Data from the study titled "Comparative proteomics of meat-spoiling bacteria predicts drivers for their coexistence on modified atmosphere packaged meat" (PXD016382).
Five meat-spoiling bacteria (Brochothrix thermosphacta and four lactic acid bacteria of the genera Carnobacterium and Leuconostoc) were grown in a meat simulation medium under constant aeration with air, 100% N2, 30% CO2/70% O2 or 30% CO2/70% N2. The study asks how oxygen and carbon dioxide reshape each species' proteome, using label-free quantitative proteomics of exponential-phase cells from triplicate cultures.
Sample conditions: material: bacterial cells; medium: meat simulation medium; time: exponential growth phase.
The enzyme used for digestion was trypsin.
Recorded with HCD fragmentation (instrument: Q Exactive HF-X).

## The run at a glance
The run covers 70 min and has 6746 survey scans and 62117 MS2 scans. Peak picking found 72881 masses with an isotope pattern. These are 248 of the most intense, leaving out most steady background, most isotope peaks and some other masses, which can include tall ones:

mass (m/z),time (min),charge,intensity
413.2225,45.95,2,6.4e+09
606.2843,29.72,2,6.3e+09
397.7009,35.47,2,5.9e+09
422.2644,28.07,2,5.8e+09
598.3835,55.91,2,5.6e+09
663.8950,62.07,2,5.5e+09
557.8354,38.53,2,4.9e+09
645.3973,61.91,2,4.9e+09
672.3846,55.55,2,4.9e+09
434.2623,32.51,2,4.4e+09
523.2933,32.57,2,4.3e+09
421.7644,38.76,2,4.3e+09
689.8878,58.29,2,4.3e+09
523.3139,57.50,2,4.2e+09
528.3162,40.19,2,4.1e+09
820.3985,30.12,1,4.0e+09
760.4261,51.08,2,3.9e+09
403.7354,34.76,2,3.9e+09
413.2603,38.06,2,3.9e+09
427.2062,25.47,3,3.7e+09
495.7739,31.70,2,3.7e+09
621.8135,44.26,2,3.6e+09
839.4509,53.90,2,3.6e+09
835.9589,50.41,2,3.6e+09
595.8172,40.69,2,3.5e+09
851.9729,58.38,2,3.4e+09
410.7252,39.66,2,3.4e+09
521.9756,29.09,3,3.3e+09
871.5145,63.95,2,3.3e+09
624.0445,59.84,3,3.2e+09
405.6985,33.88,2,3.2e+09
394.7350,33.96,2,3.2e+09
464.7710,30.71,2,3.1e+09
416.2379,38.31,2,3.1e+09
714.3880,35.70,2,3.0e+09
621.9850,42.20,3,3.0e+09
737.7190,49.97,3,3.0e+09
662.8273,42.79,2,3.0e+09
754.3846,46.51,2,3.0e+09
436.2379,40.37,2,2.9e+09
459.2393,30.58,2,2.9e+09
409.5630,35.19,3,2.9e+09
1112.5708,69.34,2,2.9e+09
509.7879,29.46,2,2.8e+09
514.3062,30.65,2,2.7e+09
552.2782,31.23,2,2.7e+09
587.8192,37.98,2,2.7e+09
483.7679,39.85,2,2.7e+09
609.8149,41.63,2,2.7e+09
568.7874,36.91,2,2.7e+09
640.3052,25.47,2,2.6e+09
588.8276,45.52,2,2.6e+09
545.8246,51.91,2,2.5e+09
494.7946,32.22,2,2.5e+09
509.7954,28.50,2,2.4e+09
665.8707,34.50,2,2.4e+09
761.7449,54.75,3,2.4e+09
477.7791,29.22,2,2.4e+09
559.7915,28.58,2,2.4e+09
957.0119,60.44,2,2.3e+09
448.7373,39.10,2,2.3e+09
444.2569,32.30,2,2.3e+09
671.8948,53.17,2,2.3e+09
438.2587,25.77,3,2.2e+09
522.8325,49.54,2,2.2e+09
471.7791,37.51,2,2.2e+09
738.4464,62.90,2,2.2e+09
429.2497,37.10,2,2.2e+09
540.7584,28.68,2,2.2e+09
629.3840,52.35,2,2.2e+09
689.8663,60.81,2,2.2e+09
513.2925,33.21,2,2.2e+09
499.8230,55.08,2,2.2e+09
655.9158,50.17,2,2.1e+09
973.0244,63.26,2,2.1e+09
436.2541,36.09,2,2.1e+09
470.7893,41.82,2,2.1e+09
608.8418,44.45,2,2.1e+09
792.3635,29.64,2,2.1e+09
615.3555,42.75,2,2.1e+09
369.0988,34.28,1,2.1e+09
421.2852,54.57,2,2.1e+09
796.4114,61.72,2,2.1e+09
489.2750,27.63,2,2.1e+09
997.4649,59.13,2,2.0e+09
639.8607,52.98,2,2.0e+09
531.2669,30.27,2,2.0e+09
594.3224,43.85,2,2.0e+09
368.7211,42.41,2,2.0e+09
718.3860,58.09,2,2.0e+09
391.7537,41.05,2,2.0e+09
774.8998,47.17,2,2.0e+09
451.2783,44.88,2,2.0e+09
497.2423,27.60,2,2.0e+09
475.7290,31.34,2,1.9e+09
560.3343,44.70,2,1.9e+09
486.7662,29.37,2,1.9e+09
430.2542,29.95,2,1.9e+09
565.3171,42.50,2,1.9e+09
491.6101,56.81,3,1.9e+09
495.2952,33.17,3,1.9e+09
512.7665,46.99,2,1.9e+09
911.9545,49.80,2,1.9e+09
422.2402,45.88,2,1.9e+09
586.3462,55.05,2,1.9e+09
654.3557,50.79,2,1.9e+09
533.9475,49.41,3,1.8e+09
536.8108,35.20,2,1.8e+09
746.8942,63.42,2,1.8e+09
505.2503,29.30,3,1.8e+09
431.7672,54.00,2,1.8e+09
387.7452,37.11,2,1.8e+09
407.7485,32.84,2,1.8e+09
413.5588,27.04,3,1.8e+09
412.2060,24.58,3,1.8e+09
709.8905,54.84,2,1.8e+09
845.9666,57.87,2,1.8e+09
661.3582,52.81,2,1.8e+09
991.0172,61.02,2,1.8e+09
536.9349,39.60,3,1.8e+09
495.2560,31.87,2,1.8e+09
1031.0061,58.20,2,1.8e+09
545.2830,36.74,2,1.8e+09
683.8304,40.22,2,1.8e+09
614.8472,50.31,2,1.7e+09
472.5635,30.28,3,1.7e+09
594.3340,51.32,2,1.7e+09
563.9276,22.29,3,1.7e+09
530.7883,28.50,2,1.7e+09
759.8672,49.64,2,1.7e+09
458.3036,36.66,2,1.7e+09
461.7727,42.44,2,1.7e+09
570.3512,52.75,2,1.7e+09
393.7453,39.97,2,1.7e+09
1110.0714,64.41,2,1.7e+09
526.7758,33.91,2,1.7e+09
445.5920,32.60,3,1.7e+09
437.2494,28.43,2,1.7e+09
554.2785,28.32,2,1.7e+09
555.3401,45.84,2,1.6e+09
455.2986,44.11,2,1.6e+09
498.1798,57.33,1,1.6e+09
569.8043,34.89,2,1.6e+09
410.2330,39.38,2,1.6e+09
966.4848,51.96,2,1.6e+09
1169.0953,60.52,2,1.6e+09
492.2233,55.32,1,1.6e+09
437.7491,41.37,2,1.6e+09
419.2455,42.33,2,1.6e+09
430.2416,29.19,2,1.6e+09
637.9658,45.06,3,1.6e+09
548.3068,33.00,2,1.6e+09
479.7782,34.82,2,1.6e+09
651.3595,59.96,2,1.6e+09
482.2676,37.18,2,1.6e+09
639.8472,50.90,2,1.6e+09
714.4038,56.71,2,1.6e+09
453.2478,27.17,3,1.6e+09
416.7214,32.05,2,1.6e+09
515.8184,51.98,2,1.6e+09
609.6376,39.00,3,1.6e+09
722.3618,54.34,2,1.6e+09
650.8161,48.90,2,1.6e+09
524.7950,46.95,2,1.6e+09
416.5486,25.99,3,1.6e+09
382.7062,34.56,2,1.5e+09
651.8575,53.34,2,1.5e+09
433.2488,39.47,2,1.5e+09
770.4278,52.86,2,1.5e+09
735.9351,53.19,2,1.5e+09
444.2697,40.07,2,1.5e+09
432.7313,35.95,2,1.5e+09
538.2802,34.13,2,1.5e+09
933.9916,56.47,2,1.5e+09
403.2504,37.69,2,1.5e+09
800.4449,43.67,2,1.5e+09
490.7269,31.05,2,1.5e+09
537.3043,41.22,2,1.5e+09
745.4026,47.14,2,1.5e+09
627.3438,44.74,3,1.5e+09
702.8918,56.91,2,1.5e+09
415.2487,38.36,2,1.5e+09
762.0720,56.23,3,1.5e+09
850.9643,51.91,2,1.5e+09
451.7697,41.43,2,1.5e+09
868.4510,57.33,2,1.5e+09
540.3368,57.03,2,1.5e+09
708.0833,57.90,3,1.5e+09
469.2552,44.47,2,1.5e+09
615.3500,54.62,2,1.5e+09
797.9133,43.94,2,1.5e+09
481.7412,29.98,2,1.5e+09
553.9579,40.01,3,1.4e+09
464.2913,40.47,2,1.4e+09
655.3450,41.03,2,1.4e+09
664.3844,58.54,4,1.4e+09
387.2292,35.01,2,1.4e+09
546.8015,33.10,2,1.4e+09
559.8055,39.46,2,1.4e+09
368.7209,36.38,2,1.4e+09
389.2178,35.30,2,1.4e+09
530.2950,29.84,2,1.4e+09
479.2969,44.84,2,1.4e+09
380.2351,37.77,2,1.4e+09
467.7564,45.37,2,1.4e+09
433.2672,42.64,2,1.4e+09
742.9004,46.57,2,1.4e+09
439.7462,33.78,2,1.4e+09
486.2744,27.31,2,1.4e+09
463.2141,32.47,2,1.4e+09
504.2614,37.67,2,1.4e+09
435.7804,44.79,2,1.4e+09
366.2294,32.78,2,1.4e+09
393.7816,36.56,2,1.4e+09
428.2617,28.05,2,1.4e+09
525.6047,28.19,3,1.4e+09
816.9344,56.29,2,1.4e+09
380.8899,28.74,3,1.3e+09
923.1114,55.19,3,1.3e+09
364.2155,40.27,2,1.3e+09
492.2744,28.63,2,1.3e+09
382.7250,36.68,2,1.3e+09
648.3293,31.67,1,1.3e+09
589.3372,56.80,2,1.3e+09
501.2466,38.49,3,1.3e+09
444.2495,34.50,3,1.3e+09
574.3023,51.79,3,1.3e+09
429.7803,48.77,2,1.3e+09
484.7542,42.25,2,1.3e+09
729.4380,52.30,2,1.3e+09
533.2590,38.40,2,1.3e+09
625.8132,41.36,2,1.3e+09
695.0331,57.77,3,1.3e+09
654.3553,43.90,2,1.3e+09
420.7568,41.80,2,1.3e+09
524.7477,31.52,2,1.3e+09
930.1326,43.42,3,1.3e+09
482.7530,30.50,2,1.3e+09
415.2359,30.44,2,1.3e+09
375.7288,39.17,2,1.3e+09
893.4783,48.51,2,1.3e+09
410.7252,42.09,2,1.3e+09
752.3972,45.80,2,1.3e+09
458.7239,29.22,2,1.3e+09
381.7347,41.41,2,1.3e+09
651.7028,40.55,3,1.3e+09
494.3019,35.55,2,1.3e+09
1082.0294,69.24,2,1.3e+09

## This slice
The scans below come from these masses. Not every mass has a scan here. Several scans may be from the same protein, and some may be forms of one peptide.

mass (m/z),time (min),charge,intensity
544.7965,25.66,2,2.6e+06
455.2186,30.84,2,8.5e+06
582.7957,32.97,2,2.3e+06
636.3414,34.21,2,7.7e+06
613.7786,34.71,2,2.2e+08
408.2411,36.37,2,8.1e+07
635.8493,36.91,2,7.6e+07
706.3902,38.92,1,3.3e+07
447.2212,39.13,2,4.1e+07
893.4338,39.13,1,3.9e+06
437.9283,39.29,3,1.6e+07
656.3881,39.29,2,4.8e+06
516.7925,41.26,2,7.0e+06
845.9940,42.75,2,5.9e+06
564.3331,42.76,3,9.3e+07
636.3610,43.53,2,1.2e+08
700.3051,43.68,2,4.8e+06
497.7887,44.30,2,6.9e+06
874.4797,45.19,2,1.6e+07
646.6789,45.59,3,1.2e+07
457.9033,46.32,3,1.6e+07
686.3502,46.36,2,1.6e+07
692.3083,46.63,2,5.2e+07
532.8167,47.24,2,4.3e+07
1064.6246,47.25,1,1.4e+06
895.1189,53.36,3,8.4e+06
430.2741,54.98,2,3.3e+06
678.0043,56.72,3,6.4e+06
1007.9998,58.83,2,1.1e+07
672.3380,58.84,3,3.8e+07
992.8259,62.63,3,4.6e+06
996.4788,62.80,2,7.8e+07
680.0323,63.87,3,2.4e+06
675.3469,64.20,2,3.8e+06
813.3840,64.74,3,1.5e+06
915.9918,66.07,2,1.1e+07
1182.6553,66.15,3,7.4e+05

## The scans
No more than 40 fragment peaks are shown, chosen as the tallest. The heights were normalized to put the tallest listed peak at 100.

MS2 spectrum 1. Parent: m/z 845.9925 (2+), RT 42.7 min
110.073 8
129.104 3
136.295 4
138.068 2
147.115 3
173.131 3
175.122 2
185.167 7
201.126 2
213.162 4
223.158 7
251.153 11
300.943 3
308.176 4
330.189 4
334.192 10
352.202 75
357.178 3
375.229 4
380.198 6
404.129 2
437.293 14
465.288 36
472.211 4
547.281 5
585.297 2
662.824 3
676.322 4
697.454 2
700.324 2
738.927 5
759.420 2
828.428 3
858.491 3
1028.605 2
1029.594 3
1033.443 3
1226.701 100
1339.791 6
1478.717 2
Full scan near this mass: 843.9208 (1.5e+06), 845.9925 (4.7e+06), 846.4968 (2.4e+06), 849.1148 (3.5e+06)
Explained peaks:
m/z 110.073: immonium H
m/z 175.122: y1
m/z 185.167: internal IV-CO
m/z 213.162: internal IV
m/z 223.158: internal HI-CO
m/z 251.153: internal HI
m/z 334.192: b3-H2O
m/z 352.202: b3
m/z 437.293: a4
m/z 465.288: b4
m/z 738.927: y14^2
m/z 759.420: y7
m/z 858.491: y8
m/z 1028.605: y10
m/z 1226.701: y12
m/z 1339.791: y13
Proposed peptide: ITHIPTGIVVASQAQR (confidence 0.90)

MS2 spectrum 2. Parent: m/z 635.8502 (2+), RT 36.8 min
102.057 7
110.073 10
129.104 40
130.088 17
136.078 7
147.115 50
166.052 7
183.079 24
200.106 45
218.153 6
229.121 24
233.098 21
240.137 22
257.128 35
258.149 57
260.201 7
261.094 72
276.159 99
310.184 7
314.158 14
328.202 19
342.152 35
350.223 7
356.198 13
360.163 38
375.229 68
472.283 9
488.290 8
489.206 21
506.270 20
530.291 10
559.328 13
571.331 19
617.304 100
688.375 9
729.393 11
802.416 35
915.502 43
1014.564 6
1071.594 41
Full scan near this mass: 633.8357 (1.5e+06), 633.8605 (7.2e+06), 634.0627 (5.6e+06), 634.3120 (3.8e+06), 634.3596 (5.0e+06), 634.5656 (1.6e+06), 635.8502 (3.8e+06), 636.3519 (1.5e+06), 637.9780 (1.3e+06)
Explained peaks:
m/z 102.057: immonium E
m/z 129.104: y1-H2O
m/z 130.088: y1-NH3
m/z 147.115: y1
m/z 183.079: b2-NH3
m/z 200.106: b2
m/z 257.128: b3
m/z 260.201: y2
m/z 328.202: a4
m/z 356.198: b4
m/z 488.290: y4
m/z 559.328: y5
m/z 688.375: y6
m/z 802.416: y7
m/z 915.502: y8
m/z 1014.564: y9
m/z 1071.594: y10
Proposed peptide: AQGVINEANNLK (confidence 0.99)

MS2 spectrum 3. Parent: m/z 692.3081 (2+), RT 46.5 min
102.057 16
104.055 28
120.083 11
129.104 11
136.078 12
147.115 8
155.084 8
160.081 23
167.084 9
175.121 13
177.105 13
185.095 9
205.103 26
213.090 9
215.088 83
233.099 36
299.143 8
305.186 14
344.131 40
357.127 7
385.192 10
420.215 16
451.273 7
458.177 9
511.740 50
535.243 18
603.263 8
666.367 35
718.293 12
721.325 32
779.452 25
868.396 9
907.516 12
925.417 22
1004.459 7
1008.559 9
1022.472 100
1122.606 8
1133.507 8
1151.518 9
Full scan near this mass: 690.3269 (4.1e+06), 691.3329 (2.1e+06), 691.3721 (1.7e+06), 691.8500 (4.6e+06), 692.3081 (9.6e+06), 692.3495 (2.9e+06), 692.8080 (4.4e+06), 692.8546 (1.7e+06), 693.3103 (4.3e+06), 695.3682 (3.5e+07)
Explained peaks:
m/z 102.057: immonium E
m/z 104.055: immonium M
m/z 120.083: immonium F
m/z 129.104: y1-H2O
m/z 147.115: y1
m/z 155.084: internal PG
m/z 205.103: a2
m/z 215.088: b2-H2O
m/z 233.099: b2
m/z 305.186: y3
m/z 344.131: b3-H2O
m/z 420.215: y4
m/z 511.740: y9^2
m/z 535.243: y5
m/z 603.263: internal PGFWD
m/z 718.293: internal PGFWDD
m/z 721.325: y6
m/z 868.396: y7
m/z 925.417: y8
m/z 1004.459: y9-H2O
m/z 1022.472: y9
m/z 1133.507: y10-H2O
m/z 1151.518: y10
Proposed peptide: MTEPGFWDDGTK (confidence 0.99)
Likely co-fragmented peptide: EMNTQISQYIR, 2+, precursor 691.85. Ions: y1 175.121, y3 451.273, y5 666.367, y6 779.452, y7 907.516, y8 1008.559, y9 1122.606

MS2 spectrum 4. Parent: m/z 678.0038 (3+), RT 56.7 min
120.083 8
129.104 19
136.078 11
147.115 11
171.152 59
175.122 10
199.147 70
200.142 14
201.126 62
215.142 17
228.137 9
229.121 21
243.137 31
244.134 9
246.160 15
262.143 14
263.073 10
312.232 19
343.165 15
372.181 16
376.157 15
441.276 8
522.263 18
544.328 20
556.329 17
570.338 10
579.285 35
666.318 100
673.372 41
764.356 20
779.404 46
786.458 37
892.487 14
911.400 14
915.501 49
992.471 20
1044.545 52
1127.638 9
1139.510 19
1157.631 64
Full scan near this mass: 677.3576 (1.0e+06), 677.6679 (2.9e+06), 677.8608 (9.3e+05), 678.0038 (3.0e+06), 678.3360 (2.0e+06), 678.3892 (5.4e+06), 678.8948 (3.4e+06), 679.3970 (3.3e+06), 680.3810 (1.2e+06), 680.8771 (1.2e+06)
Explained peaks:
m/z 129.104: y1-H2O
m/z 136.078: immonium Y
m/z 147.115: y1
m/z 201.126: a2
m/z 229.121: b2
m/z 244.134: y2-H2O
m/z 262.143: y2
m/z 376.157: internal LDM(+15.99)
m/z 522.263: y4
m/z 579.285: y5
m/z 666.318: y6
m/z 764.356: b6
m/z 779.404: y7
m/z 892.487: y8
m/z 992.471: b8
m/z 1139.510: b9
Proposed peptide: DLDKYELDM(+15.99)LLSGPYDK via the M+1 peak (confidence 0.99)

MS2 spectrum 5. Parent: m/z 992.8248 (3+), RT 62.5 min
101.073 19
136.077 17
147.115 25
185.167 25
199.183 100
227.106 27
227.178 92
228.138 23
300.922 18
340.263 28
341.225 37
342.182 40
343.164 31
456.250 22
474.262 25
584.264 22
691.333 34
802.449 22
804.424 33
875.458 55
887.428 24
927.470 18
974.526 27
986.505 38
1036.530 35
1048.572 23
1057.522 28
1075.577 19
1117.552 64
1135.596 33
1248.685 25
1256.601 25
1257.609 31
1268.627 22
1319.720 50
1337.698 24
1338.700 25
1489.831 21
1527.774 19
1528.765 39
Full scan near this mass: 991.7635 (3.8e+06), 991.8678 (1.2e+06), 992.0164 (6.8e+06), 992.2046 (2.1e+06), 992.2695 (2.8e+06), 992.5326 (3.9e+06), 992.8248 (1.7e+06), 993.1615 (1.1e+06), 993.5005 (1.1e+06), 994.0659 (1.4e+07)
Explained peaks:
m/z 147.115: y1
m/z 584.264: internal PEIED
m/z 691.333: y6
m/z 804.424: y7
m/z 875.458: y8
m/z 887.428: b8
m/z 974.526: y9
m/z 986.505: b9
m/z 1075.577: y10
m/z 1117.552: b10
Proposed peptide: HTSFVSIDVMPEIEDAETVAINSDDLK via the M+1 peak (confidence 0.90)

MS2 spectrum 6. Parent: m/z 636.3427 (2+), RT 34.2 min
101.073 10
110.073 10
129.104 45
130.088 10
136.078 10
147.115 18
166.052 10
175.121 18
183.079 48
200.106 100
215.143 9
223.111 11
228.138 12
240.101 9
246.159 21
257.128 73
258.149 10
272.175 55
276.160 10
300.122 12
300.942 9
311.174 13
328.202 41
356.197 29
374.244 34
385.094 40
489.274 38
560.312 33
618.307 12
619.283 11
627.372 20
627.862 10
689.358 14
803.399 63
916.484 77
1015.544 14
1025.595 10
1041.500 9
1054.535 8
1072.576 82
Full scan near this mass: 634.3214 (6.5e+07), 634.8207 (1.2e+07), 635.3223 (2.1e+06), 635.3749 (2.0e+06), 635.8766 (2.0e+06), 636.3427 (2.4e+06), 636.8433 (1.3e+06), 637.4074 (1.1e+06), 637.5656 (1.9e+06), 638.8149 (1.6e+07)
Relative to scan 2, this peptide measures about 0.99 Da heavier. The peaks in common include that scan's b2, b3, b4 and y1. Moved by the same mass: scan 2's y4 to 489.274, y5 to 560.312, y6 to 689.358, y7 to 803.399, y8 to 916.484.
Explained peaks:
m/z 101.073: immonium Q
m/z 129.104: y1-H2O
m/z 130.088: y1-NH3
m/z 147.115: y1
m/z 183.079: b2-NH3
m/z 200.106: b2
m/z 228.138: internal IN
m/z 240.101: b3-NH3
m/z 257.128: b3
m/z 328.202: a4
m/z 356.197: b4
m/z 374.244: y3
m/z 489.274: y4
m/z 560.312: y5
m/z 689.358: y6
m/z 803.399: y7
m/z 916.484: y8
m/z 1072.576: y10
Proposed peptide: AQGVINEAN(+0.98)NLK (confidence 0.98)

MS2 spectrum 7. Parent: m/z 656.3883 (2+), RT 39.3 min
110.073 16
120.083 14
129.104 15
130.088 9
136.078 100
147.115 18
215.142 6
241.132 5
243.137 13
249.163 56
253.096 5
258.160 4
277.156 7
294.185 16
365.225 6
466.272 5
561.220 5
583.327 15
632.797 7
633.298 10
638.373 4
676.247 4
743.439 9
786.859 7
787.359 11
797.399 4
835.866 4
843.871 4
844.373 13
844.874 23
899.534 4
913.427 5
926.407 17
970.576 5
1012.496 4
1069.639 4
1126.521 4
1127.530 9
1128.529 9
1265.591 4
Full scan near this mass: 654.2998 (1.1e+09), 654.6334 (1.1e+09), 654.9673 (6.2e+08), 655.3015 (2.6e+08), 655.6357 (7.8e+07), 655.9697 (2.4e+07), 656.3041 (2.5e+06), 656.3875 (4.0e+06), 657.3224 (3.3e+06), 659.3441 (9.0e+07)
Explained peaks:
m/z 129.104: y1-H2O
m/z 130.088: y1-NH3
m/z 147.115: y1
m/z 215.142: a2
m/z 243.137: b2
m/z 743.439: y6
m/z 899.534: y8
m/z 970.576: y9
m/z 1069.639: y10
Proposed peptide: LEVAGVPKEELK (confidence 0.90)

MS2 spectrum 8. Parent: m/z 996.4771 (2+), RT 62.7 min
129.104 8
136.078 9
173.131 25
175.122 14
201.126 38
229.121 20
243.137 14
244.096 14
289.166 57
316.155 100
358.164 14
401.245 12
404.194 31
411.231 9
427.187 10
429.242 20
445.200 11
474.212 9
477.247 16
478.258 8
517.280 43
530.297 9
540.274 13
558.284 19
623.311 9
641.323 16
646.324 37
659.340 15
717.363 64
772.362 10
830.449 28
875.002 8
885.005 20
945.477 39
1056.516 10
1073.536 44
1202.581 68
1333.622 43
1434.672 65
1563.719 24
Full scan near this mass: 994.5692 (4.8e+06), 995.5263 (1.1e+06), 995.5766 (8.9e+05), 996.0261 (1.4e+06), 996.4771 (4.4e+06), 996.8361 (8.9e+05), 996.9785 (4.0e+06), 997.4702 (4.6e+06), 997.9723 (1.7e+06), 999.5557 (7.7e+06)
Explained peaks:
m/z 173.131: a2
m/z 175.122: y1
m/z 201.126: b2
m/z 229.121: internal LD
m/z 243.137: internal LE
m/z 244.096: internal QD
m/z 289.166: y2
m/z 316.155: b3
m/z 358.164: internal DLE
m/z 401.245: a4
m/z 404.194: y3
m/z 411.231: b4-H2O
m/z 429.242: b4
m/z 517.280: y4
m/z 540.274: b5-H2O
m/z 558.284: b5
m/z 641.323: b6-H2O
m/z 646.324: y5
m/z 659.340: b6
m/z 717.363: y6
m/z 772.362: b7-H2O
m/z 830.449: y7
m/z 945.477: y8
m/z 1056.516: y9-NH3
m/z 1073.536: y9
m/z 1202.581: y10
m/z 1333.622: y11
m/z 1434.672: y12
m/z 1563.719: y13
Proposed peptide: SLDLETMEQDIAELDNR (confidence 0.99)

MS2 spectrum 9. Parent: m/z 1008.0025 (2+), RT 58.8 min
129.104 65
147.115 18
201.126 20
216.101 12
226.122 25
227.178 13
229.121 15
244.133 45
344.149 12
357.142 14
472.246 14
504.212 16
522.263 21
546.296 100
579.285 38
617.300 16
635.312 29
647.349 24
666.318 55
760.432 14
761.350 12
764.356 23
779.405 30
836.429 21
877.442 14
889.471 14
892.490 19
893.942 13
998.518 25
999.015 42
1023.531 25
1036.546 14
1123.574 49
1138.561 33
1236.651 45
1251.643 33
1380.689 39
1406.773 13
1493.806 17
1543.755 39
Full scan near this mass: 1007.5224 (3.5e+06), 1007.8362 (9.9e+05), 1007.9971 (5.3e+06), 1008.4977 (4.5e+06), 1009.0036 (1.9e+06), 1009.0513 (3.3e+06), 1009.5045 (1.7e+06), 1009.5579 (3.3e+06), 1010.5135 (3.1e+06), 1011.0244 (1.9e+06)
Explained peaks:
m/z 129.104: y1-H2O
m/z 147.115: y1
m/z 201.126: a2
m/z 227.178: internal LL
m/z 229.121: b2
m/z 244.133: y2-H2O
m/z 344.149: b3
m/z 472.246: b4
m/z 522.263: y4
m/z 579.285: y5
m/z 617.300: b5-H2O
m/z 635.312: b5
m/z 666.318: y6
m/z 764.356: b6
m/z 779.405: y7
m/z 836.429: y14^2
m/z 877.442: b7
m/z 892.490: y8
m/z 893.942: y15^2
m/z 1023.531: y9
m/z 1138.561: y10
m/z 1251.643: y11
m/z 1380.689: y12
m/z 1543.755: y13
Proposed peptide: DLDKYELDMLLSGPYDK (confidence 0.99)
Likely co-fragmented peptide: QSTGFSGIISFELTPGSSAK, 2+, precursor 1007.52. Ions: b2 216.101, y6 546.296, y7 647.349, y8 760.432, y9 889.471, y10 1036.546, y11 1123.574, y14 1406.773, y15 1493.806

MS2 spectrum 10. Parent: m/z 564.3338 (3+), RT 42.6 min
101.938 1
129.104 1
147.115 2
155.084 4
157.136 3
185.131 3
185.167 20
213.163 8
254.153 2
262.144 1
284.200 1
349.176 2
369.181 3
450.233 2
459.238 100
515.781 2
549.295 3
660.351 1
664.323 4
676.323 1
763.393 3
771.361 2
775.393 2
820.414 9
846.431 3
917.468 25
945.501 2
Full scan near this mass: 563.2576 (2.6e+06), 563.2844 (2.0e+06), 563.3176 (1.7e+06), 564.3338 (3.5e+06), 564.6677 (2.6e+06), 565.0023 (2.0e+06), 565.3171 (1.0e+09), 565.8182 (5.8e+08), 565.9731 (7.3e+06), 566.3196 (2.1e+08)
Explained peaks:
m/z 660.351: y6
Proposed peptide: ITHIPTGIVVASQAQR (confidence 0.60)

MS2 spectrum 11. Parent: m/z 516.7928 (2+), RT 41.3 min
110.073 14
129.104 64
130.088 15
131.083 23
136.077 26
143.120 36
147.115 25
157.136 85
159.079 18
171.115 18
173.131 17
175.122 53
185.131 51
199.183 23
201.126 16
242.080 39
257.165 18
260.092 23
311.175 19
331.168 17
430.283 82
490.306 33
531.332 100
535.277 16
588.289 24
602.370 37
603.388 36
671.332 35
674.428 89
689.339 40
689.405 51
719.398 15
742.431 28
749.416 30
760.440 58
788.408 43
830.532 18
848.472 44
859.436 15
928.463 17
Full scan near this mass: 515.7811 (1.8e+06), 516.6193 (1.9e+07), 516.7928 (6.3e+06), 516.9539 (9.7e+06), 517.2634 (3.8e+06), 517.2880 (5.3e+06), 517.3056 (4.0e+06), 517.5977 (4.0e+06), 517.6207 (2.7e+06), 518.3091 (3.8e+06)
Explained peaks:
m/z 175.122: y1
m/z 242.080: b3-H2O
m/z 260.092: b3
m/z 490.306: y4
m/z 603.388: y5
m/z 674.428: y6
m/z 830.532: y8
Proposed peptide: DSGVAITTIR (confidence 0.99)

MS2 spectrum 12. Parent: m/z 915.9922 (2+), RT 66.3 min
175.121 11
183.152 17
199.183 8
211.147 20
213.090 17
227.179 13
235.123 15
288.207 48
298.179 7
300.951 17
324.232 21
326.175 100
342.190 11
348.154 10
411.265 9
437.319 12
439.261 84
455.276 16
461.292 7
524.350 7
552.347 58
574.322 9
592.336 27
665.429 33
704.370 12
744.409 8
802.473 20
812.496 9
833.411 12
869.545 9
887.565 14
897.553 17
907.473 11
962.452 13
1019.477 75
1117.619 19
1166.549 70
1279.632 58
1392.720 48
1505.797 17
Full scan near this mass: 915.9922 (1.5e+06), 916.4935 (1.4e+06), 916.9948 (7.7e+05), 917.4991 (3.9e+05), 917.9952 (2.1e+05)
Explained peaks:
m/z 175.121: y1
m/z 183.152: internal PI-CO
m/z 211.147: internal PI
m/z 213.090: b2
m/z 288.207: y2
m/z 298.179: a3
m/z 326.175: b3
m/z 411.265: a4
m/z 439.261: b4
m/z 524.350: a5
m/z 552.347: b5
m/z 665.429: b6
m/z 704.370: y6
m/z 812.496: b7
m/z 833.411: y7
m/z 907.473: precursor-NH3^2
m/z 962.452: y8
m/z 1019.477: y9
m/z 1166.549: y10
m/z 1279.632: y11
m/z 1392.720: y12
m/z 1505.797: y13
Proposed peptide: DPIIILFGEEATEDIR (confidence 0.99)
Likely co-fragmented peptide: LIPLMITNGMDGEQLPIYGDGLNIR, 3+, precursor 915.16. Ions: b2 227.179, b3 324.232, b4 437.319, y7 744.409, y10 1117.619

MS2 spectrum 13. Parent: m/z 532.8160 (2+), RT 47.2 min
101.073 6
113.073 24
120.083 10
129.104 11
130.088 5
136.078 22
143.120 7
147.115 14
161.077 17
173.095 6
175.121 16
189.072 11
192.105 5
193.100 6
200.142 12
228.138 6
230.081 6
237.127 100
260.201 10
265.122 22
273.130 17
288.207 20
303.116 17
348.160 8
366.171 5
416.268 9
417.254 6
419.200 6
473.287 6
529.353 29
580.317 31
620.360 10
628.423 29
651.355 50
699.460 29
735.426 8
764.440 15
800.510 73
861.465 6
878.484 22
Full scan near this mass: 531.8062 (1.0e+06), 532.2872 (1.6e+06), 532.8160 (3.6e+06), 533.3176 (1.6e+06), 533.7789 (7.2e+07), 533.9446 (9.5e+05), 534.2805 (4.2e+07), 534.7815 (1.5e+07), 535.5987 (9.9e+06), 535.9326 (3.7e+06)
Explained peaks:
m/z 101.073: immonium Q
m/z 136.078: immonium Y
m/z 173.095: internal TA
m/z 175.121: y1
m/z 237.127: a2
m/z 265.122: b2
m/z 288.207: y2
m/z 348.160: b3-H2O
m/z 366.171: b3
m/z 416.268: y3
m/z 419.200: b4-H2O
m/z 473.287: y8-H2O^2
m/z 529.353: y4
m/z 628.423: y5
m/z 699.460: y6
m/z 800.510: y7
Proposed peptide: TYTAVLQLR (confidence 0.99)

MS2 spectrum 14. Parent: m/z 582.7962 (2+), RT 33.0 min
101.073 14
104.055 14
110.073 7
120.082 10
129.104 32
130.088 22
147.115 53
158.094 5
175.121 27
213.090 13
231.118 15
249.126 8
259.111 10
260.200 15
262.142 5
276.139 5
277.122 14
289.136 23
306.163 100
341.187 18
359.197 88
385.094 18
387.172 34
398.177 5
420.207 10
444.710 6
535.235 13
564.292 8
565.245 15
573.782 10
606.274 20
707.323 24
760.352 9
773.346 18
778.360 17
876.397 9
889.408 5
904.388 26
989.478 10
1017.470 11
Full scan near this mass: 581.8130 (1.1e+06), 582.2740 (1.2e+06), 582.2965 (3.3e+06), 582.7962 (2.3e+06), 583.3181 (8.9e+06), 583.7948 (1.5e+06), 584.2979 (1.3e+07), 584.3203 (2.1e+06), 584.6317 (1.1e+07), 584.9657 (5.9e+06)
Explained peaks:
m/z 101.073: immonium Q
m/z 104.055: immonium M
m/z 129.104: y1-H2O
m/z 130.088: y1-NH3
m/z 147.115: y1
m/z 260.200: y2
m/z 573.782: precursor-NH3^2
m/z 773.346: b7
m/z 876.397: a8
m/z 904.388: b8
m/z 989.478: a9
m/z 1017.470: b9
Proposed peptide: NRDQAMGMLK via the M+1 peak (confidence 0.70)

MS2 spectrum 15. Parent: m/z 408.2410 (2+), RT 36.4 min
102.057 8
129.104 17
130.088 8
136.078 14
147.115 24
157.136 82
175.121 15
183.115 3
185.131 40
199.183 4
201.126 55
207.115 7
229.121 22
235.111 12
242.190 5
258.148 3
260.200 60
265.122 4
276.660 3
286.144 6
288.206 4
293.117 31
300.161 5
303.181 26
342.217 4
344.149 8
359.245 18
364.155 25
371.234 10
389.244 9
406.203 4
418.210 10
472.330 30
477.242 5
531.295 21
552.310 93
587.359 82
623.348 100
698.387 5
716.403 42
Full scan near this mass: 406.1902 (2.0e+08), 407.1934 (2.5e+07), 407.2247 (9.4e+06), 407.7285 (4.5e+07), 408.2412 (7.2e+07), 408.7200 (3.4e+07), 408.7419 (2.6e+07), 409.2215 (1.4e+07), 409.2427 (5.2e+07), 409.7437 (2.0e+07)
Explained peaks:
m/z 102.057: immonium E
m/z 157.136: internal IA-CO
m/z 175.121: y1
m/z 185.131: internal IA
m/z 201.126: a2
m/z 229.121: b2
m/z 288.206: y2
m/z 300.161: internal DIA
m/z 342.217: y3-NH3
m/z 344.149: b3
m/z 359.245: y3
m/z 472.330: y4
m/z 587.359: y5
m/z 623.348: b6-H2O
m/z 698.387: y6-H2O
m/z 716.403: y6
Proposed peptide: VEDIAIR (confidence 0.99)

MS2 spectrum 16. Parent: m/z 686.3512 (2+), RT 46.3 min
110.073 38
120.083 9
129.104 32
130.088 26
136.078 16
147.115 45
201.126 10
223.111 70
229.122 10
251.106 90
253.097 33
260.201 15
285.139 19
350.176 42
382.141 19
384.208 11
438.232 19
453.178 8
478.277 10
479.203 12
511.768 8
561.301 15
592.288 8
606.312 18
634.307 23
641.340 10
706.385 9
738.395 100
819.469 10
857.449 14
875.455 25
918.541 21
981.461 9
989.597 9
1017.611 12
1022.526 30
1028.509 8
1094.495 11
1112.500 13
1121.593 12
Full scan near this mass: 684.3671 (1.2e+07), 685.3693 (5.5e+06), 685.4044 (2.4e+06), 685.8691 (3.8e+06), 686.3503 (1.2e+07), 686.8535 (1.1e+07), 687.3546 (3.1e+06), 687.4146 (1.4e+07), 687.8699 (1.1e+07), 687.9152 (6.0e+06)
Explained peaks:
m/z 110.073: immonium H
m/z 120.083: immonium F
m/z 129.104: y1-H2O
m/z 130.088: y1-NH3
m/z 136.078: immonium Y
m/z 147.115: y1
m/z 223.111: a2
m/z 251.106: b2
m/z 260.201: y2
m/z 285.139: internal FH
m/z 350.176: b3
m/z 384.208: internal VFH
m/z 438.232: y7^2
m/z 478.277: y4
m/z 479.203: internal PYSM
m/z 511.768: y8^2
m/z 561.301: y9^2
m/z 592.288: internal PYSMI
m/z 606.312: a5
m/z 634.307: b5
m/z 641.340: y5
m/z 738.395: y6
m/z 857.449: y7-H2O
m/z 875.455: y7
m/z 981.461: b8
m/z 1022.526: y8
m/z 1094.495: b9-H2O
m/z 1112.500: b9
m/z 1121.593: y9
Proposed peptide: SYVFHPYSMIK (confidence 0.99)

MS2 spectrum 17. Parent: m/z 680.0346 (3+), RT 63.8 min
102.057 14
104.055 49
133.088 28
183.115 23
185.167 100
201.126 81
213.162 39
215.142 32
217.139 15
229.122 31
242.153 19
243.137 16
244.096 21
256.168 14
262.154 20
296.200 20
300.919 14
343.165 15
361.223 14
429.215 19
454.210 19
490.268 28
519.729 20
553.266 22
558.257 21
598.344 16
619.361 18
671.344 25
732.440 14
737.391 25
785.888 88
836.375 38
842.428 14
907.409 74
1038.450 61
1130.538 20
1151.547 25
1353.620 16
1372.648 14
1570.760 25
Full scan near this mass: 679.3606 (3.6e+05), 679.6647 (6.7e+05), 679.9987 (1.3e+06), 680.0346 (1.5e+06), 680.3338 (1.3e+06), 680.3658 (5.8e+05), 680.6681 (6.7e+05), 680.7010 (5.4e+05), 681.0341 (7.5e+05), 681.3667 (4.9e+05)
Explained peaks:
m/z 102.057: a1
m/z 104.055: immonium M
m/z 215.142: a2
m/z 243.137: b2
m/z 732.440: y6
Proposed peptide: ELSQTKEDLEMLLEMVK via the M+2 peak (confidence 0.30); EQIKSGGPLTVTDFRMTR via the M+2 peak (confidence 0.05)

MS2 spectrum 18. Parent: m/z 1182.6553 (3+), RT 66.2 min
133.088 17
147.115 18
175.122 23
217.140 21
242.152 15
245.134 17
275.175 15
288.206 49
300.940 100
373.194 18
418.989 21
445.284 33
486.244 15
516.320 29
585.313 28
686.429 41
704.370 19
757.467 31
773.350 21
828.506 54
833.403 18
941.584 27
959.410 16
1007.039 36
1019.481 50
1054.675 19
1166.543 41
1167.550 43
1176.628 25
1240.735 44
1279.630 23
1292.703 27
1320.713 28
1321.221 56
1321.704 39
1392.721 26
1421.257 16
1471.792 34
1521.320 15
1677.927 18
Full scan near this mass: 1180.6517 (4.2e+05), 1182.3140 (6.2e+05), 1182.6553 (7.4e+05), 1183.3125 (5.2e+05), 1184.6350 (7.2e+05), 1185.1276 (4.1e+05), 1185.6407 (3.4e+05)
Explained peaks:
m/z 175.122: y1
m/z 217.140: a2
m/z 245.134: b2
m/z 288.206: y2
m/z 486.244: b5-H2O
m/z 585.313: b6-H2O
m/z 704.370: b7
m/z 833.403: y7
m/z 1019.481: y9
m/z 1166.543: y10
m/z 1167.550: y10 13C
m/z 1176.628: precursor-NH3^3
m/z 1279.630: y11
m/z 1292.703: y23^2
m/z 1321.221: y24^2
m/z 1392.721: y12
m/z 1421.257: b27^2
m/z 1471.792: y27^2
m/z 1521.320: y28^2
Proposed peptide: MLTGTVTSIGPQAISQ(+0.98)KDPIIILFGEEATEDIR via the M+1 peak (confidence 0.45); MLTGTVTSIGPQ(+0.98)AISQKDPIIILFGEEATEDIR via the M+1 peak (confidence 0.40)

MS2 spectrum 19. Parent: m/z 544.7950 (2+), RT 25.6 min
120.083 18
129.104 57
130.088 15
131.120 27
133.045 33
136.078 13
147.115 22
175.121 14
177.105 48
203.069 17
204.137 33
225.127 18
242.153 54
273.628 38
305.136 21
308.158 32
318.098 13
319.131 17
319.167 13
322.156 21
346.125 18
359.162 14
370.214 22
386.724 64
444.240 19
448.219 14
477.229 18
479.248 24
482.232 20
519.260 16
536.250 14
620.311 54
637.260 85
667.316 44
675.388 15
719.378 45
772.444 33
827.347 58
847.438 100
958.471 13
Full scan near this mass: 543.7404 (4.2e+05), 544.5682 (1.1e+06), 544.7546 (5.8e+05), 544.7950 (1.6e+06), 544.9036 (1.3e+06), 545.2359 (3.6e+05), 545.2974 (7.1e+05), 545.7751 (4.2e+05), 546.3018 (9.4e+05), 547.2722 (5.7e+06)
Explained peaks:
m/z 175.121: y1
m/z 225.127: b2-NH3
m/z 242.153: b2
m/z 370.214: b3
m/z 448.219: y4
m/z 479.248: y9-H2O^2
m/z 519.260: y5
m/z 620.311: y6
m/z 719.378: y7
m/z 847.438: y8
m/z 958.471: y9-NH3
Proposed peptide: IQQVTASGER (confidence 0.99)

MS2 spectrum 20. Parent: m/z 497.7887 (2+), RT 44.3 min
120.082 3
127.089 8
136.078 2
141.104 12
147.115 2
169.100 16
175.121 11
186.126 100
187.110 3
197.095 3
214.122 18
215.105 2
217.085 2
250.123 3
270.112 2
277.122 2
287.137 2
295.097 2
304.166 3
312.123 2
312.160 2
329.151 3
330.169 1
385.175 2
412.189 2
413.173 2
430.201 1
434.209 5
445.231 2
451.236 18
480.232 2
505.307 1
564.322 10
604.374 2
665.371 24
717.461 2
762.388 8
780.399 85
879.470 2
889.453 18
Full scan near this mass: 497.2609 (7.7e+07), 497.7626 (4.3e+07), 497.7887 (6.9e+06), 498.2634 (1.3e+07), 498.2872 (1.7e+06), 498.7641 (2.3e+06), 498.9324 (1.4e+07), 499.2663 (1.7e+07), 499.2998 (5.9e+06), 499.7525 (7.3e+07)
Explained peaks:
m/z 136.078: immonium Y
m/z 147.115: y1
m/z 250.123: a2
m/z 505.307: y5
m/z 604.374: y6
m/z 717.461: y7
Proposed peptide: NYLVTLGSK (confidence 0.90)

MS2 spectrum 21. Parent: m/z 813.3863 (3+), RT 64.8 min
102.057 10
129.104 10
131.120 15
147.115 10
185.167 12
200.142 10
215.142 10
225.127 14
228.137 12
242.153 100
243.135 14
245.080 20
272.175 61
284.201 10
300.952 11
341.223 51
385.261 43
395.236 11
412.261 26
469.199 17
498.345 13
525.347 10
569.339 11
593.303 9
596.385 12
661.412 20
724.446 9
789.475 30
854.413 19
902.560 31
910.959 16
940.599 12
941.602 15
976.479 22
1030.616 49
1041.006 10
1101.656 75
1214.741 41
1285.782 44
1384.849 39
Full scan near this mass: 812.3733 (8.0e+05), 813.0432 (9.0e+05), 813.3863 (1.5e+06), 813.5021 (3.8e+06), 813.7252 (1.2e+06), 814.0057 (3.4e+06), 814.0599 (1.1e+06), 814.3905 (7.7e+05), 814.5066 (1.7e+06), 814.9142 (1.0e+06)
Explained peaks:
m/z 102.057: a1
m/z 129.104: y1-H2O
m/z 147.115: y1
m/z 245.080: b2
m/z 469.199: b4-H2O
m/z 854.413: y14^2
m/z 910.959: y15^2
m/z 976.479: y16^2
m/z 1041.006: y17^2
Proposed peptide: EDLEMLLEMVKEESDEELEK (confidence 0.90)
Likely co-fragmented peptide: LQVALAQLQYLLPR, 2+, precursor 813.50. Ions: b2 242.153, y2 272.175, b3 341.223, y3 385.261, b4 412.261, y4 498.345, b5 525.347, b6 596.385, y5 661.412, b7 724.446, y6 789.475, y7 902.560, y8 1030.616, y9 1101.656, y10 1214.741, y11 1285.782, y12 1384.849

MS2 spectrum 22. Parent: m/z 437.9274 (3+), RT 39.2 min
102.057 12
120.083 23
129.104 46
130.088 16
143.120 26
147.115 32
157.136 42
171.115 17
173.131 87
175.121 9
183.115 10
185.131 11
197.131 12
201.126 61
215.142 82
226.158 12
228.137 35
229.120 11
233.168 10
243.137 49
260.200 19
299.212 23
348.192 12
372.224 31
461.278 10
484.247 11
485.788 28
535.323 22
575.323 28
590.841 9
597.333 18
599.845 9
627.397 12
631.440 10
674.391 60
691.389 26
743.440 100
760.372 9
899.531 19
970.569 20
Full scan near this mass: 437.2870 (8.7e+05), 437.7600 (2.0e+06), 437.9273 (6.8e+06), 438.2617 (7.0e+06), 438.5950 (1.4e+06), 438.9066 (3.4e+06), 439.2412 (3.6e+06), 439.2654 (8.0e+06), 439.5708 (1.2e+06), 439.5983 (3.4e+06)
The same neutral mass as scan 7, in a different charge state and at about the same time. The peaks in common include scan 7's b2, y1, y6, y8 and y9.
Explained peaks:
m/z 102.057: immonium E
m/z 129.104: y1-H2O
m/z 130.088: y1-NH3
m/z 143.120: internal VA-CO
m/z 147.115: y1
m/z 171.115: internal VA
m/z 197.131: internal VP
m/z 201.126: internal EV-CO
m/z 215.142: a2
m/z 226.158: internal PK
m/z 228.137: internal VAG
m/z 229.120: internal EV
m/z 243.137: b2
m/z 260.200: y2
m/z 372.224: y6^2
m/z 484.247: internal PKEE
m/z 485.788: y9^2
m/z 535.323: y10^2
m/z 590.841: y11-H2O^2
m/z 597.333: internal PKEEL
m/z 599.845: y11^2
m/z 743.440: y6
m/z 899.531: y8
m/z 970.569: y9
Proposed peptide: LEVAGVPKEELK (confidence 0.99)

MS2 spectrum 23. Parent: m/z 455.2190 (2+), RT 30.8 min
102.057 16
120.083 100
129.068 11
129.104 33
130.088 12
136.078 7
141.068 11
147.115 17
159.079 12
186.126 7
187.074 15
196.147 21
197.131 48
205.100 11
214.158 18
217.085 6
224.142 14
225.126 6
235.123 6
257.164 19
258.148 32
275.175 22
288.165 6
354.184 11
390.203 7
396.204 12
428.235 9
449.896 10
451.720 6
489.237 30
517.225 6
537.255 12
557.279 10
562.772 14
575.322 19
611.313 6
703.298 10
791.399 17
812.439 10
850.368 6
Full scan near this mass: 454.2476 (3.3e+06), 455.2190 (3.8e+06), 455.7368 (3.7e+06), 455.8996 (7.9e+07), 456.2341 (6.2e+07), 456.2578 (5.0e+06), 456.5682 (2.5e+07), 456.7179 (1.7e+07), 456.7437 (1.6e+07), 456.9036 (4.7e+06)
Explained peaks:
m/z 130.088: y1-NH3
m/z 147.115: y1
Proposed peptide: DQAM(+15.99)GMLK (confidence 0.40); DQAMGM(+15.99)LK (confidence 0.20)

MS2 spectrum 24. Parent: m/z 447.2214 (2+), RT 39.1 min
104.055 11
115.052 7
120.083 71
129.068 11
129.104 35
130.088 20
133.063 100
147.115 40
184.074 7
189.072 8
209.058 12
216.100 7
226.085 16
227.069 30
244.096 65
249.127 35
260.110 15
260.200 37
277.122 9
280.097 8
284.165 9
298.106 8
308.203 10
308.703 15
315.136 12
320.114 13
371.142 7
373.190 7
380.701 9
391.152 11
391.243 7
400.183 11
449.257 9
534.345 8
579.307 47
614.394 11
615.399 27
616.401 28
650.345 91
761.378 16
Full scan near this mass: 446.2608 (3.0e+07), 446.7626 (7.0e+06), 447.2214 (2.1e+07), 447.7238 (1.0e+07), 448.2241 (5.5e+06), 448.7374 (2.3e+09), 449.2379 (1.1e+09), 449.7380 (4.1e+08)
Explained peaks:
m/z 104.055: immonium M
m/z 129.104: y1-H2O
m/z 130.088: y1-NH3
m/z 147.115: y1
m/z 189.072: internal MG
m/z 216.100: a2
m/z 226.085: b2-H2O
m/z 227.069: b2-NH3
m/z 244.096: b2
m/z 260.110: internal AMG
m/z 260.200: y2
m/z 298.106: b3-NH3
m/z 315.136: b3
m/z 320.114: internal MGM
m/z 391.152: internal AMGM
m/z 391.243: y3
m/z 579.307: y5
m/z 650.345: y6
m/z 761.378: y7-NH3
Proposed peptide: DQAMGMLK (confidence 0.99)

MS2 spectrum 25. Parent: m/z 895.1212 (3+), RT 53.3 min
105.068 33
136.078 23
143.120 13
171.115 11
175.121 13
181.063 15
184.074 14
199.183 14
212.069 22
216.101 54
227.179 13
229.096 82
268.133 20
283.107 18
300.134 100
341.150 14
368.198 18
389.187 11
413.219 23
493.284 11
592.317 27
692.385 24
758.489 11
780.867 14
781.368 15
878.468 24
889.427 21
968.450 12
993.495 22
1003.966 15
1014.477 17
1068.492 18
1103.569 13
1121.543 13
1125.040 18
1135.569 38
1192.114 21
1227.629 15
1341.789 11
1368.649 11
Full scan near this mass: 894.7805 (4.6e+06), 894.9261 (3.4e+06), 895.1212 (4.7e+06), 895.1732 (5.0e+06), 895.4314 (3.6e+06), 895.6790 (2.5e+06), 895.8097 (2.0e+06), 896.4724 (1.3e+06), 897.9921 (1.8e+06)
Explained peaks:
m/z 175.121: y1
m/z 199.183: internal II-CO
m/z 212.069: b2-NH3
m/z 216.101: internal SQ
m/z 227.179: internal II
m/z 229.096: b2
m/z 283.107: b3-NH3
m/z 300.134: b3
m/z 413.219: b4
m/z 493.284: internal IELH
m/z 692.385: y6
m/z 878.468: y7
m/z 889.427: y17^2
m/z 993.495: y8
m/z 1103.569: y21-CH4SO^2
m/z 1121.543: y9
m/z 1135.569: y21^2
m/z 1192.114: y22^2
m/z 1227.629: y23^2
Proposed peptide: NNAIIELHPGAGGTESQDWGSM(+15.99)LLR via the M+1 peak (confidence 0.90)

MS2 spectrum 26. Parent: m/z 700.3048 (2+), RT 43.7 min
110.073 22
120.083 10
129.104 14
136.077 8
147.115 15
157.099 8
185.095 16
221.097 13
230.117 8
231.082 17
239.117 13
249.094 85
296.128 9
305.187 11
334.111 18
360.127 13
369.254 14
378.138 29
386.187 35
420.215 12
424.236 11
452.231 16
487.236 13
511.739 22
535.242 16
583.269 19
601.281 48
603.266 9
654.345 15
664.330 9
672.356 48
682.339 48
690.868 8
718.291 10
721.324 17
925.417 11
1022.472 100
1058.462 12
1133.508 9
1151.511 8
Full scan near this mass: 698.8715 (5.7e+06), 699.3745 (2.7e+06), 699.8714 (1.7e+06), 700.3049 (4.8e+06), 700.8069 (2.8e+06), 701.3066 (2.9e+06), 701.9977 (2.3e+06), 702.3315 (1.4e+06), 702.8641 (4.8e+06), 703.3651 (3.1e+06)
Against scan 3, this peptide measures about 15.99 Da heavier. Shared peaks include that scan's y3, y4, y5, y6, y8, y9, y9^2 and y10. Shifted by that mass: that scan's b2 to 249.094.
Explained peaks:
m/z 120.083: immonium F
m/z 129.104: y1-H2O
m/z 147.115: y1
m/z 185.095: b2-CH4SO
m/z 221.097: a2
m/z 231.082: b2-H2O
m/z 249.094: b2
m/z 305.187: y3
m/z 360.127: b3-H2O
m/z 378.138: b3
m/z 420.215: y4
m/z 511.739: y9^2
m/z 535.242: y5
m/z 603.266: internal PGFWD
m/z 718.291: internal PGFWDD
m/z 721.324: y6
m/z 925.417: y8
m/z 1022.472: y9
m/z 1133.508: y10-H2O
m/z 1151.511: y10
Proposed peptide: M(+15.99)TEPGFWDDGTK (confidence 0.99)

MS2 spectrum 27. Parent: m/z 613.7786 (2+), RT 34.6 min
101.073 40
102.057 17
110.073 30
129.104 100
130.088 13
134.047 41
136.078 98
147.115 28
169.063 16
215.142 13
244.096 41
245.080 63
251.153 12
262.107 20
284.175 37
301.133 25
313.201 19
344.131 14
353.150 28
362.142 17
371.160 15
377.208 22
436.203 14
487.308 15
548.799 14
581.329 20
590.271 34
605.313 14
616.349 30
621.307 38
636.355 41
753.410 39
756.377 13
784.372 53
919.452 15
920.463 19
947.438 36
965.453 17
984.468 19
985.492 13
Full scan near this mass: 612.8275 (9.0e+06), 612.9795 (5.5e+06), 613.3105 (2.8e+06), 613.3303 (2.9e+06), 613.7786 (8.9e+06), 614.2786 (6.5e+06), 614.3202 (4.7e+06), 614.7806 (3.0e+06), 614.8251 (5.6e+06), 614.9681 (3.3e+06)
Explained peaks:
m/z 102.057: a1
m/z 110.073: immonium H
m/z 134.047: y1
m/z 136.078: immonium Y
m/z 169.063: b2-H2O
m/z 244.096: y2-H2O
m/z 245.080: y2-NH3
m/z 262.107: y2
m/z 371.160: b4-H2O
m/z 621.307: b6-H2O
m/z 784.372: b7-H2O
m/z 947.438: b8-H2O
m/z 965.453: b8
Proposed peptide: EGTTIHYYQD (confidence 0.60)

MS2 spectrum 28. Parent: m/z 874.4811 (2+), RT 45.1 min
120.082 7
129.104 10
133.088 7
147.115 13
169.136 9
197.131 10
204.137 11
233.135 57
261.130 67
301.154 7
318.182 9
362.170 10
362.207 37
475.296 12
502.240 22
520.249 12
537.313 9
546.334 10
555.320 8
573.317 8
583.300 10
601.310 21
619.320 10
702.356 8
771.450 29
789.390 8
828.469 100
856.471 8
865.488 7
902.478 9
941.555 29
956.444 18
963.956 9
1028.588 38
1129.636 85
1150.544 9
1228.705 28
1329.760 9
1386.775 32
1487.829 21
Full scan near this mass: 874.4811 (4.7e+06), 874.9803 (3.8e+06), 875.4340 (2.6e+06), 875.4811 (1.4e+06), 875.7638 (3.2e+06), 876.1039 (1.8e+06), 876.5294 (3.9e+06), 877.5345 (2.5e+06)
Explained peaks:
m/z 129.104: y1-H2O
m/z 147.115: y1
m/z 197.131: b2-CH4SO
m/z 233.135: a2
m/z 261.130: b2
m/z 362.207: y3
m/z 475.296: y4
m/z 502.240: b5-H2O
m/z 520.249: b5
m/z 546.334: y5
m/z 555.320: b6-CH4SO
m/z 601.310: b6-H2O
m/z 619.320: b6
m/z 702.356: b7-H2O
m/z 771.450: y7
m/z 789.390: b8-H2O
m/z 828.469: y8
m/z 902.478: b9-H2O
m/z 941.555: y9
m/z 1028.588: y10
m/z 1129.636: y11
m/z 1228.705: y12
m/z 1329.760: y13
m/z 1386.775: y14
m/z 1487.829: y15
Proposed peptide: M(+15.99)LTGTVTSIGPQAISQK (confidence 0.99)

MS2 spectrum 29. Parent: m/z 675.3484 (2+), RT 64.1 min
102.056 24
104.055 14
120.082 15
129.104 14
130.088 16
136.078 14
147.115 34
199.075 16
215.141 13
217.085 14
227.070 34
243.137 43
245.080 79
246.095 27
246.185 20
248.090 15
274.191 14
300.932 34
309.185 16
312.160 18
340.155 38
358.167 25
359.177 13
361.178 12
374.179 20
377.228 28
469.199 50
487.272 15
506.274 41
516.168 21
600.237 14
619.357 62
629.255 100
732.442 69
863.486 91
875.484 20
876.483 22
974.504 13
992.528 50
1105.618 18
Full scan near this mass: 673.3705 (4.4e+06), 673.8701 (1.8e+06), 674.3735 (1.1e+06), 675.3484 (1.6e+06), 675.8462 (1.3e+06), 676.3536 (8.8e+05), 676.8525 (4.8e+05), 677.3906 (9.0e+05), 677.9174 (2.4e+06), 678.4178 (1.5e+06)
Explained peaks:
m/z 102.056: a1
m/z 104.055: immonium M
m/z 129.104: y1-H2O
m/z 130.088: y1-NH3
m/z 147.115: y1
m/z 215.141: internal LE-CO
m/z 217.085: a2
m/z 227.070: b2-H2O
m/z 243.137: internal LE
m/z 245.080: b2
m/z 246.185: y2
m/z 340.155: b3-H2O
m/z 358.167: b3
m/z 374.179: internal LEM
m/z 377.228: y3
m/z 469.199: b4-H2O
m/z 506.274: y4
m/z 600.237: b5-H2O
m/z 619.357: y5
m/z 732.442: y6
m/z 863.486: y7
m/z 992.528: y8
m/z 1105.618: y9
Proposed peptide: EDLEMLLEMVK (confidence 0.99)

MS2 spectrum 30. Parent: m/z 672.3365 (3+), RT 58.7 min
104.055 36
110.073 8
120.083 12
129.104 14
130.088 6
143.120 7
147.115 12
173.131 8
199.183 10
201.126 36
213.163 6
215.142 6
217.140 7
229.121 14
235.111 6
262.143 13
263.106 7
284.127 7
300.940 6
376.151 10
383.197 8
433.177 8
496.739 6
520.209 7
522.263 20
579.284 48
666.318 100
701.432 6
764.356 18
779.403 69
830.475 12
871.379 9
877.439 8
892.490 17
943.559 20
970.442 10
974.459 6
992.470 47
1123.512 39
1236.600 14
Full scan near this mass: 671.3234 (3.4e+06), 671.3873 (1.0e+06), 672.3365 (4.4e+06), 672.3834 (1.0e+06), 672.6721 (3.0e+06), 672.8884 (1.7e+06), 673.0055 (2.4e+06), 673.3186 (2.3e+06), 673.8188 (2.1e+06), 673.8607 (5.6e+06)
The same neutral mass as scan 9, in a different charge state and at about the same time. Recurring here: that scan's b6, b7, y1, y4, y5, y6, y7 and y8.
Explained peaks:
m/z 104.055: immonium M
m/z 129.104: y1-H2O
m/z 130.088: y1-NH3
m/z 147.115: y1
m/z 201.126: a2
m/z 229.121: b2
m/z 262.143: y2
m/z 433.177: internal GPYD
m/z 496.739: b8^2
m/z 522.263: y4
m/z 579.284: y5
m/z 666.318: y6
m/z 764.356: b6
m/z 779.403: y7
m/z 877.439: b7
m/z 892.490: y8
m/z 974.459: b8-H2O
m/z 992.470: b8
m/z 1123.512: b9
m/z 1236.600: b10
Proposed peptide: DLDKYELDMLLSGPYDK (confidence 0.99)

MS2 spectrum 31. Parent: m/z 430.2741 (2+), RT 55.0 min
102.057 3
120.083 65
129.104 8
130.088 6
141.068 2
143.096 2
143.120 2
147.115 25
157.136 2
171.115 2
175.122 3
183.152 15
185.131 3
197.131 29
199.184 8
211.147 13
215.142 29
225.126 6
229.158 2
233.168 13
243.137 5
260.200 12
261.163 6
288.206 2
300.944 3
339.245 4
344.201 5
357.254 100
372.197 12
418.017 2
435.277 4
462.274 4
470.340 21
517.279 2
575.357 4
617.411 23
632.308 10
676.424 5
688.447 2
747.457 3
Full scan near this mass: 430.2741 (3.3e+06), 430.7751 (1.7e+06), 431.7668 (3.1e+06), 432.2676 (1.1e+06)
Explained peaks:
m/z 102.057: a1
m/z 120.083: immonium F
m/z 129.104: y1-H2O
m/z 130.088: y1-NH3
m/z 147.115: y1
m/z 183.152: internal LP-CO
m/z 211.147: internal LP
m/z 215.142: a2
m/z 225.126: b2-H2O
m/z 233.168: internal LF-CO
m/z 243.137: b2
m/z 260.200: y2
m/z 261.163: internal LF
m/z 339.245: y3-H2O
m/z 357.254: y3
m/z 372.197: b3-H2O
m/z 470.340: y4
m/z 617.411: y5
Proposed peptide: ELFLPLK (confidence 0.85)

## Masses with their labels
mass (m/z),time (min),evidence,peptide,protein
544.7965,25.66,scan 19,IQQVTASGER,murT
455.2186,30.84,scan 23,DQAM(+15.99)GMLK (only a guess),"prfB, if the peptide is right"
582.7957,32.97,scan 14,NRDQAMGMLK via the M+1 peak (uncertain),"prfB, if the peptide is right"
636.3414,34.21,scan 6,AQGVINEAN(+0.98)NLK,prfB
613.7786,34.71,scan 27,EGTTIHYYQD (uncertain),"PTS sorbitol transporter subunit IIA (A0A2R8A2D2), if the peptide is right"
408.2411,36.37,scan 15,VEDIAIR,murT
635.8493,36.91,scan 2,AQGVINEANNLK,prfB
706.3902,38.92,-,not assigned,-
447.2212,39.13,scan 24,DQAMGMLK,prfB
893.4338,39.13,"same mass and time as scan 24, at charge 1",DQAMGMLK,prfB
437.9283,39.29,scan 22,LEVAGVPKEELK,murT
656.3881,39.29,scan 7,LEVAGVPKEELK,murT
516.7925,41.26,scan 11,DSGVAITTIR,Heme response regulator HssR (A0A2R8A074)
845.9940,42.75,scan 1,ITHIPTGIVVASQAQR,prfB
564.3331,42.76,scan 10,ITHIPTGIVVASQAQR (uncertain),"prfB, if the peptide is right"
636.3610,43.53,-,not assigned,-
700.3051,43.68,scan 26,M(+15.99)TEPGFWDDGTK,prfB
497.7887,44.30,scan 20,NYLVTLGSK,Heme response regulator HssR (A0A2R8A074)
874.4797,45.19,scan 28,M(+15.99)LTGTVTSIGPQAISQK,PTS sorbitol transporter subunit IIA (A0A2R8A2D2)
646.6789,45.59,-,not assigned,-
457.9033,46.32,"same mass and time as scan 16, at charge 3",SYVFHPYSMIK,prfB
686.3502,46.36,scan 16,SYVFHPYSMIK,prfB
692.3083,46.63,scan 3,MTEPGFWDDGTK,prfB
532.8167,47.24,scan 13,TYTAVLQLR,murT
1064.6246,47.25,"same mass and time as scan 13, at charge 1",TYTAVLQLR,murT
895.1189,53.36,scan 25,NNAIIELHPGAGGTESQDWGSM(+15.99)LLR via the M+1 peak,prfB
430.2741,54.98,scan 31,ELFLPLK,Heme response regulator HssR (A0A2R8A074)
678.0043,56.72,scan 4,DLDKYELDM(+15.99)LLSGPYDK via the M+1 peak,prfB
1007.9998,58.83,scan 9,DLDKYELDMLLSGPYDK,prfB
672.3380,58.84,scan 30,DLDKYELDMLLSGPYDK,prfB
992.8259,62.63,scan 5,HTSFVSIDVMPEIEDAETVAINSDDLK via the M+1 peak,prfB
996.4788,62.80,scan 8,SLDLETMEQDIAELDNR,a variant or close relative of prfB
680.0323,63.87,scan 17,ELSQTKEDLEMLLEMVK via the M+2 peak (only a guess),"prfB, if the peptide is right"
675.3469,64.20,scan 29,EDLEMLLEMVK,prfB
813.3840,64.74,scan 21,EDLEMLLEMVKEESDEELEK,prfB
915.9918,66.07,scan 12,DPIIILFGEEATEDIR,PTS sorbitol transporter subunit IIA (A0A2R8A2D2)
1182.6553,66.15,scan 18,MLTGTVTSIGPQAISQ(+0.98)KDPIIILFGEEATEDIR via the M+1 peak (uncertain),PTS sorbitol transporter subunit IIA (A0A2R8A2D2)

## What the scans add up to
- Scans 1, 2, 3, 4, 5, 6, 8, 9, 16, 21, 24, 25, 26, 29 and 30: 11 peptides of Peptide chain release factor 2 (prfB, A0A7Z8G717) or of its close relatives. Scans 10, 14, 17 and 23 may belong here too.
- Scans 7, 13, 15, 19 and 22: 4 peptides of Lipid II isoglutaminyl synthase (glutamine-hydrolyzing) subunit MurT (murT, A0A5F0MXP9). These scans cover residues 375-403 and 428-436 of its 449 residues.
- Scans 11, 20 and 31: 3 peptides of Heme response regulator HssR (CKN69_07850, A0A2R8A074). These scans cover residues 138-153 and 204-213 of its 223 residues.
- Scans 12, 18 and 28: 3 peptides of PTS sorbitol transporter subunit IIA (CKN69_05650, A0A2R8A2D2). These scans cover residues 1-33 of its 120 residues. Scan 27 may belong here too.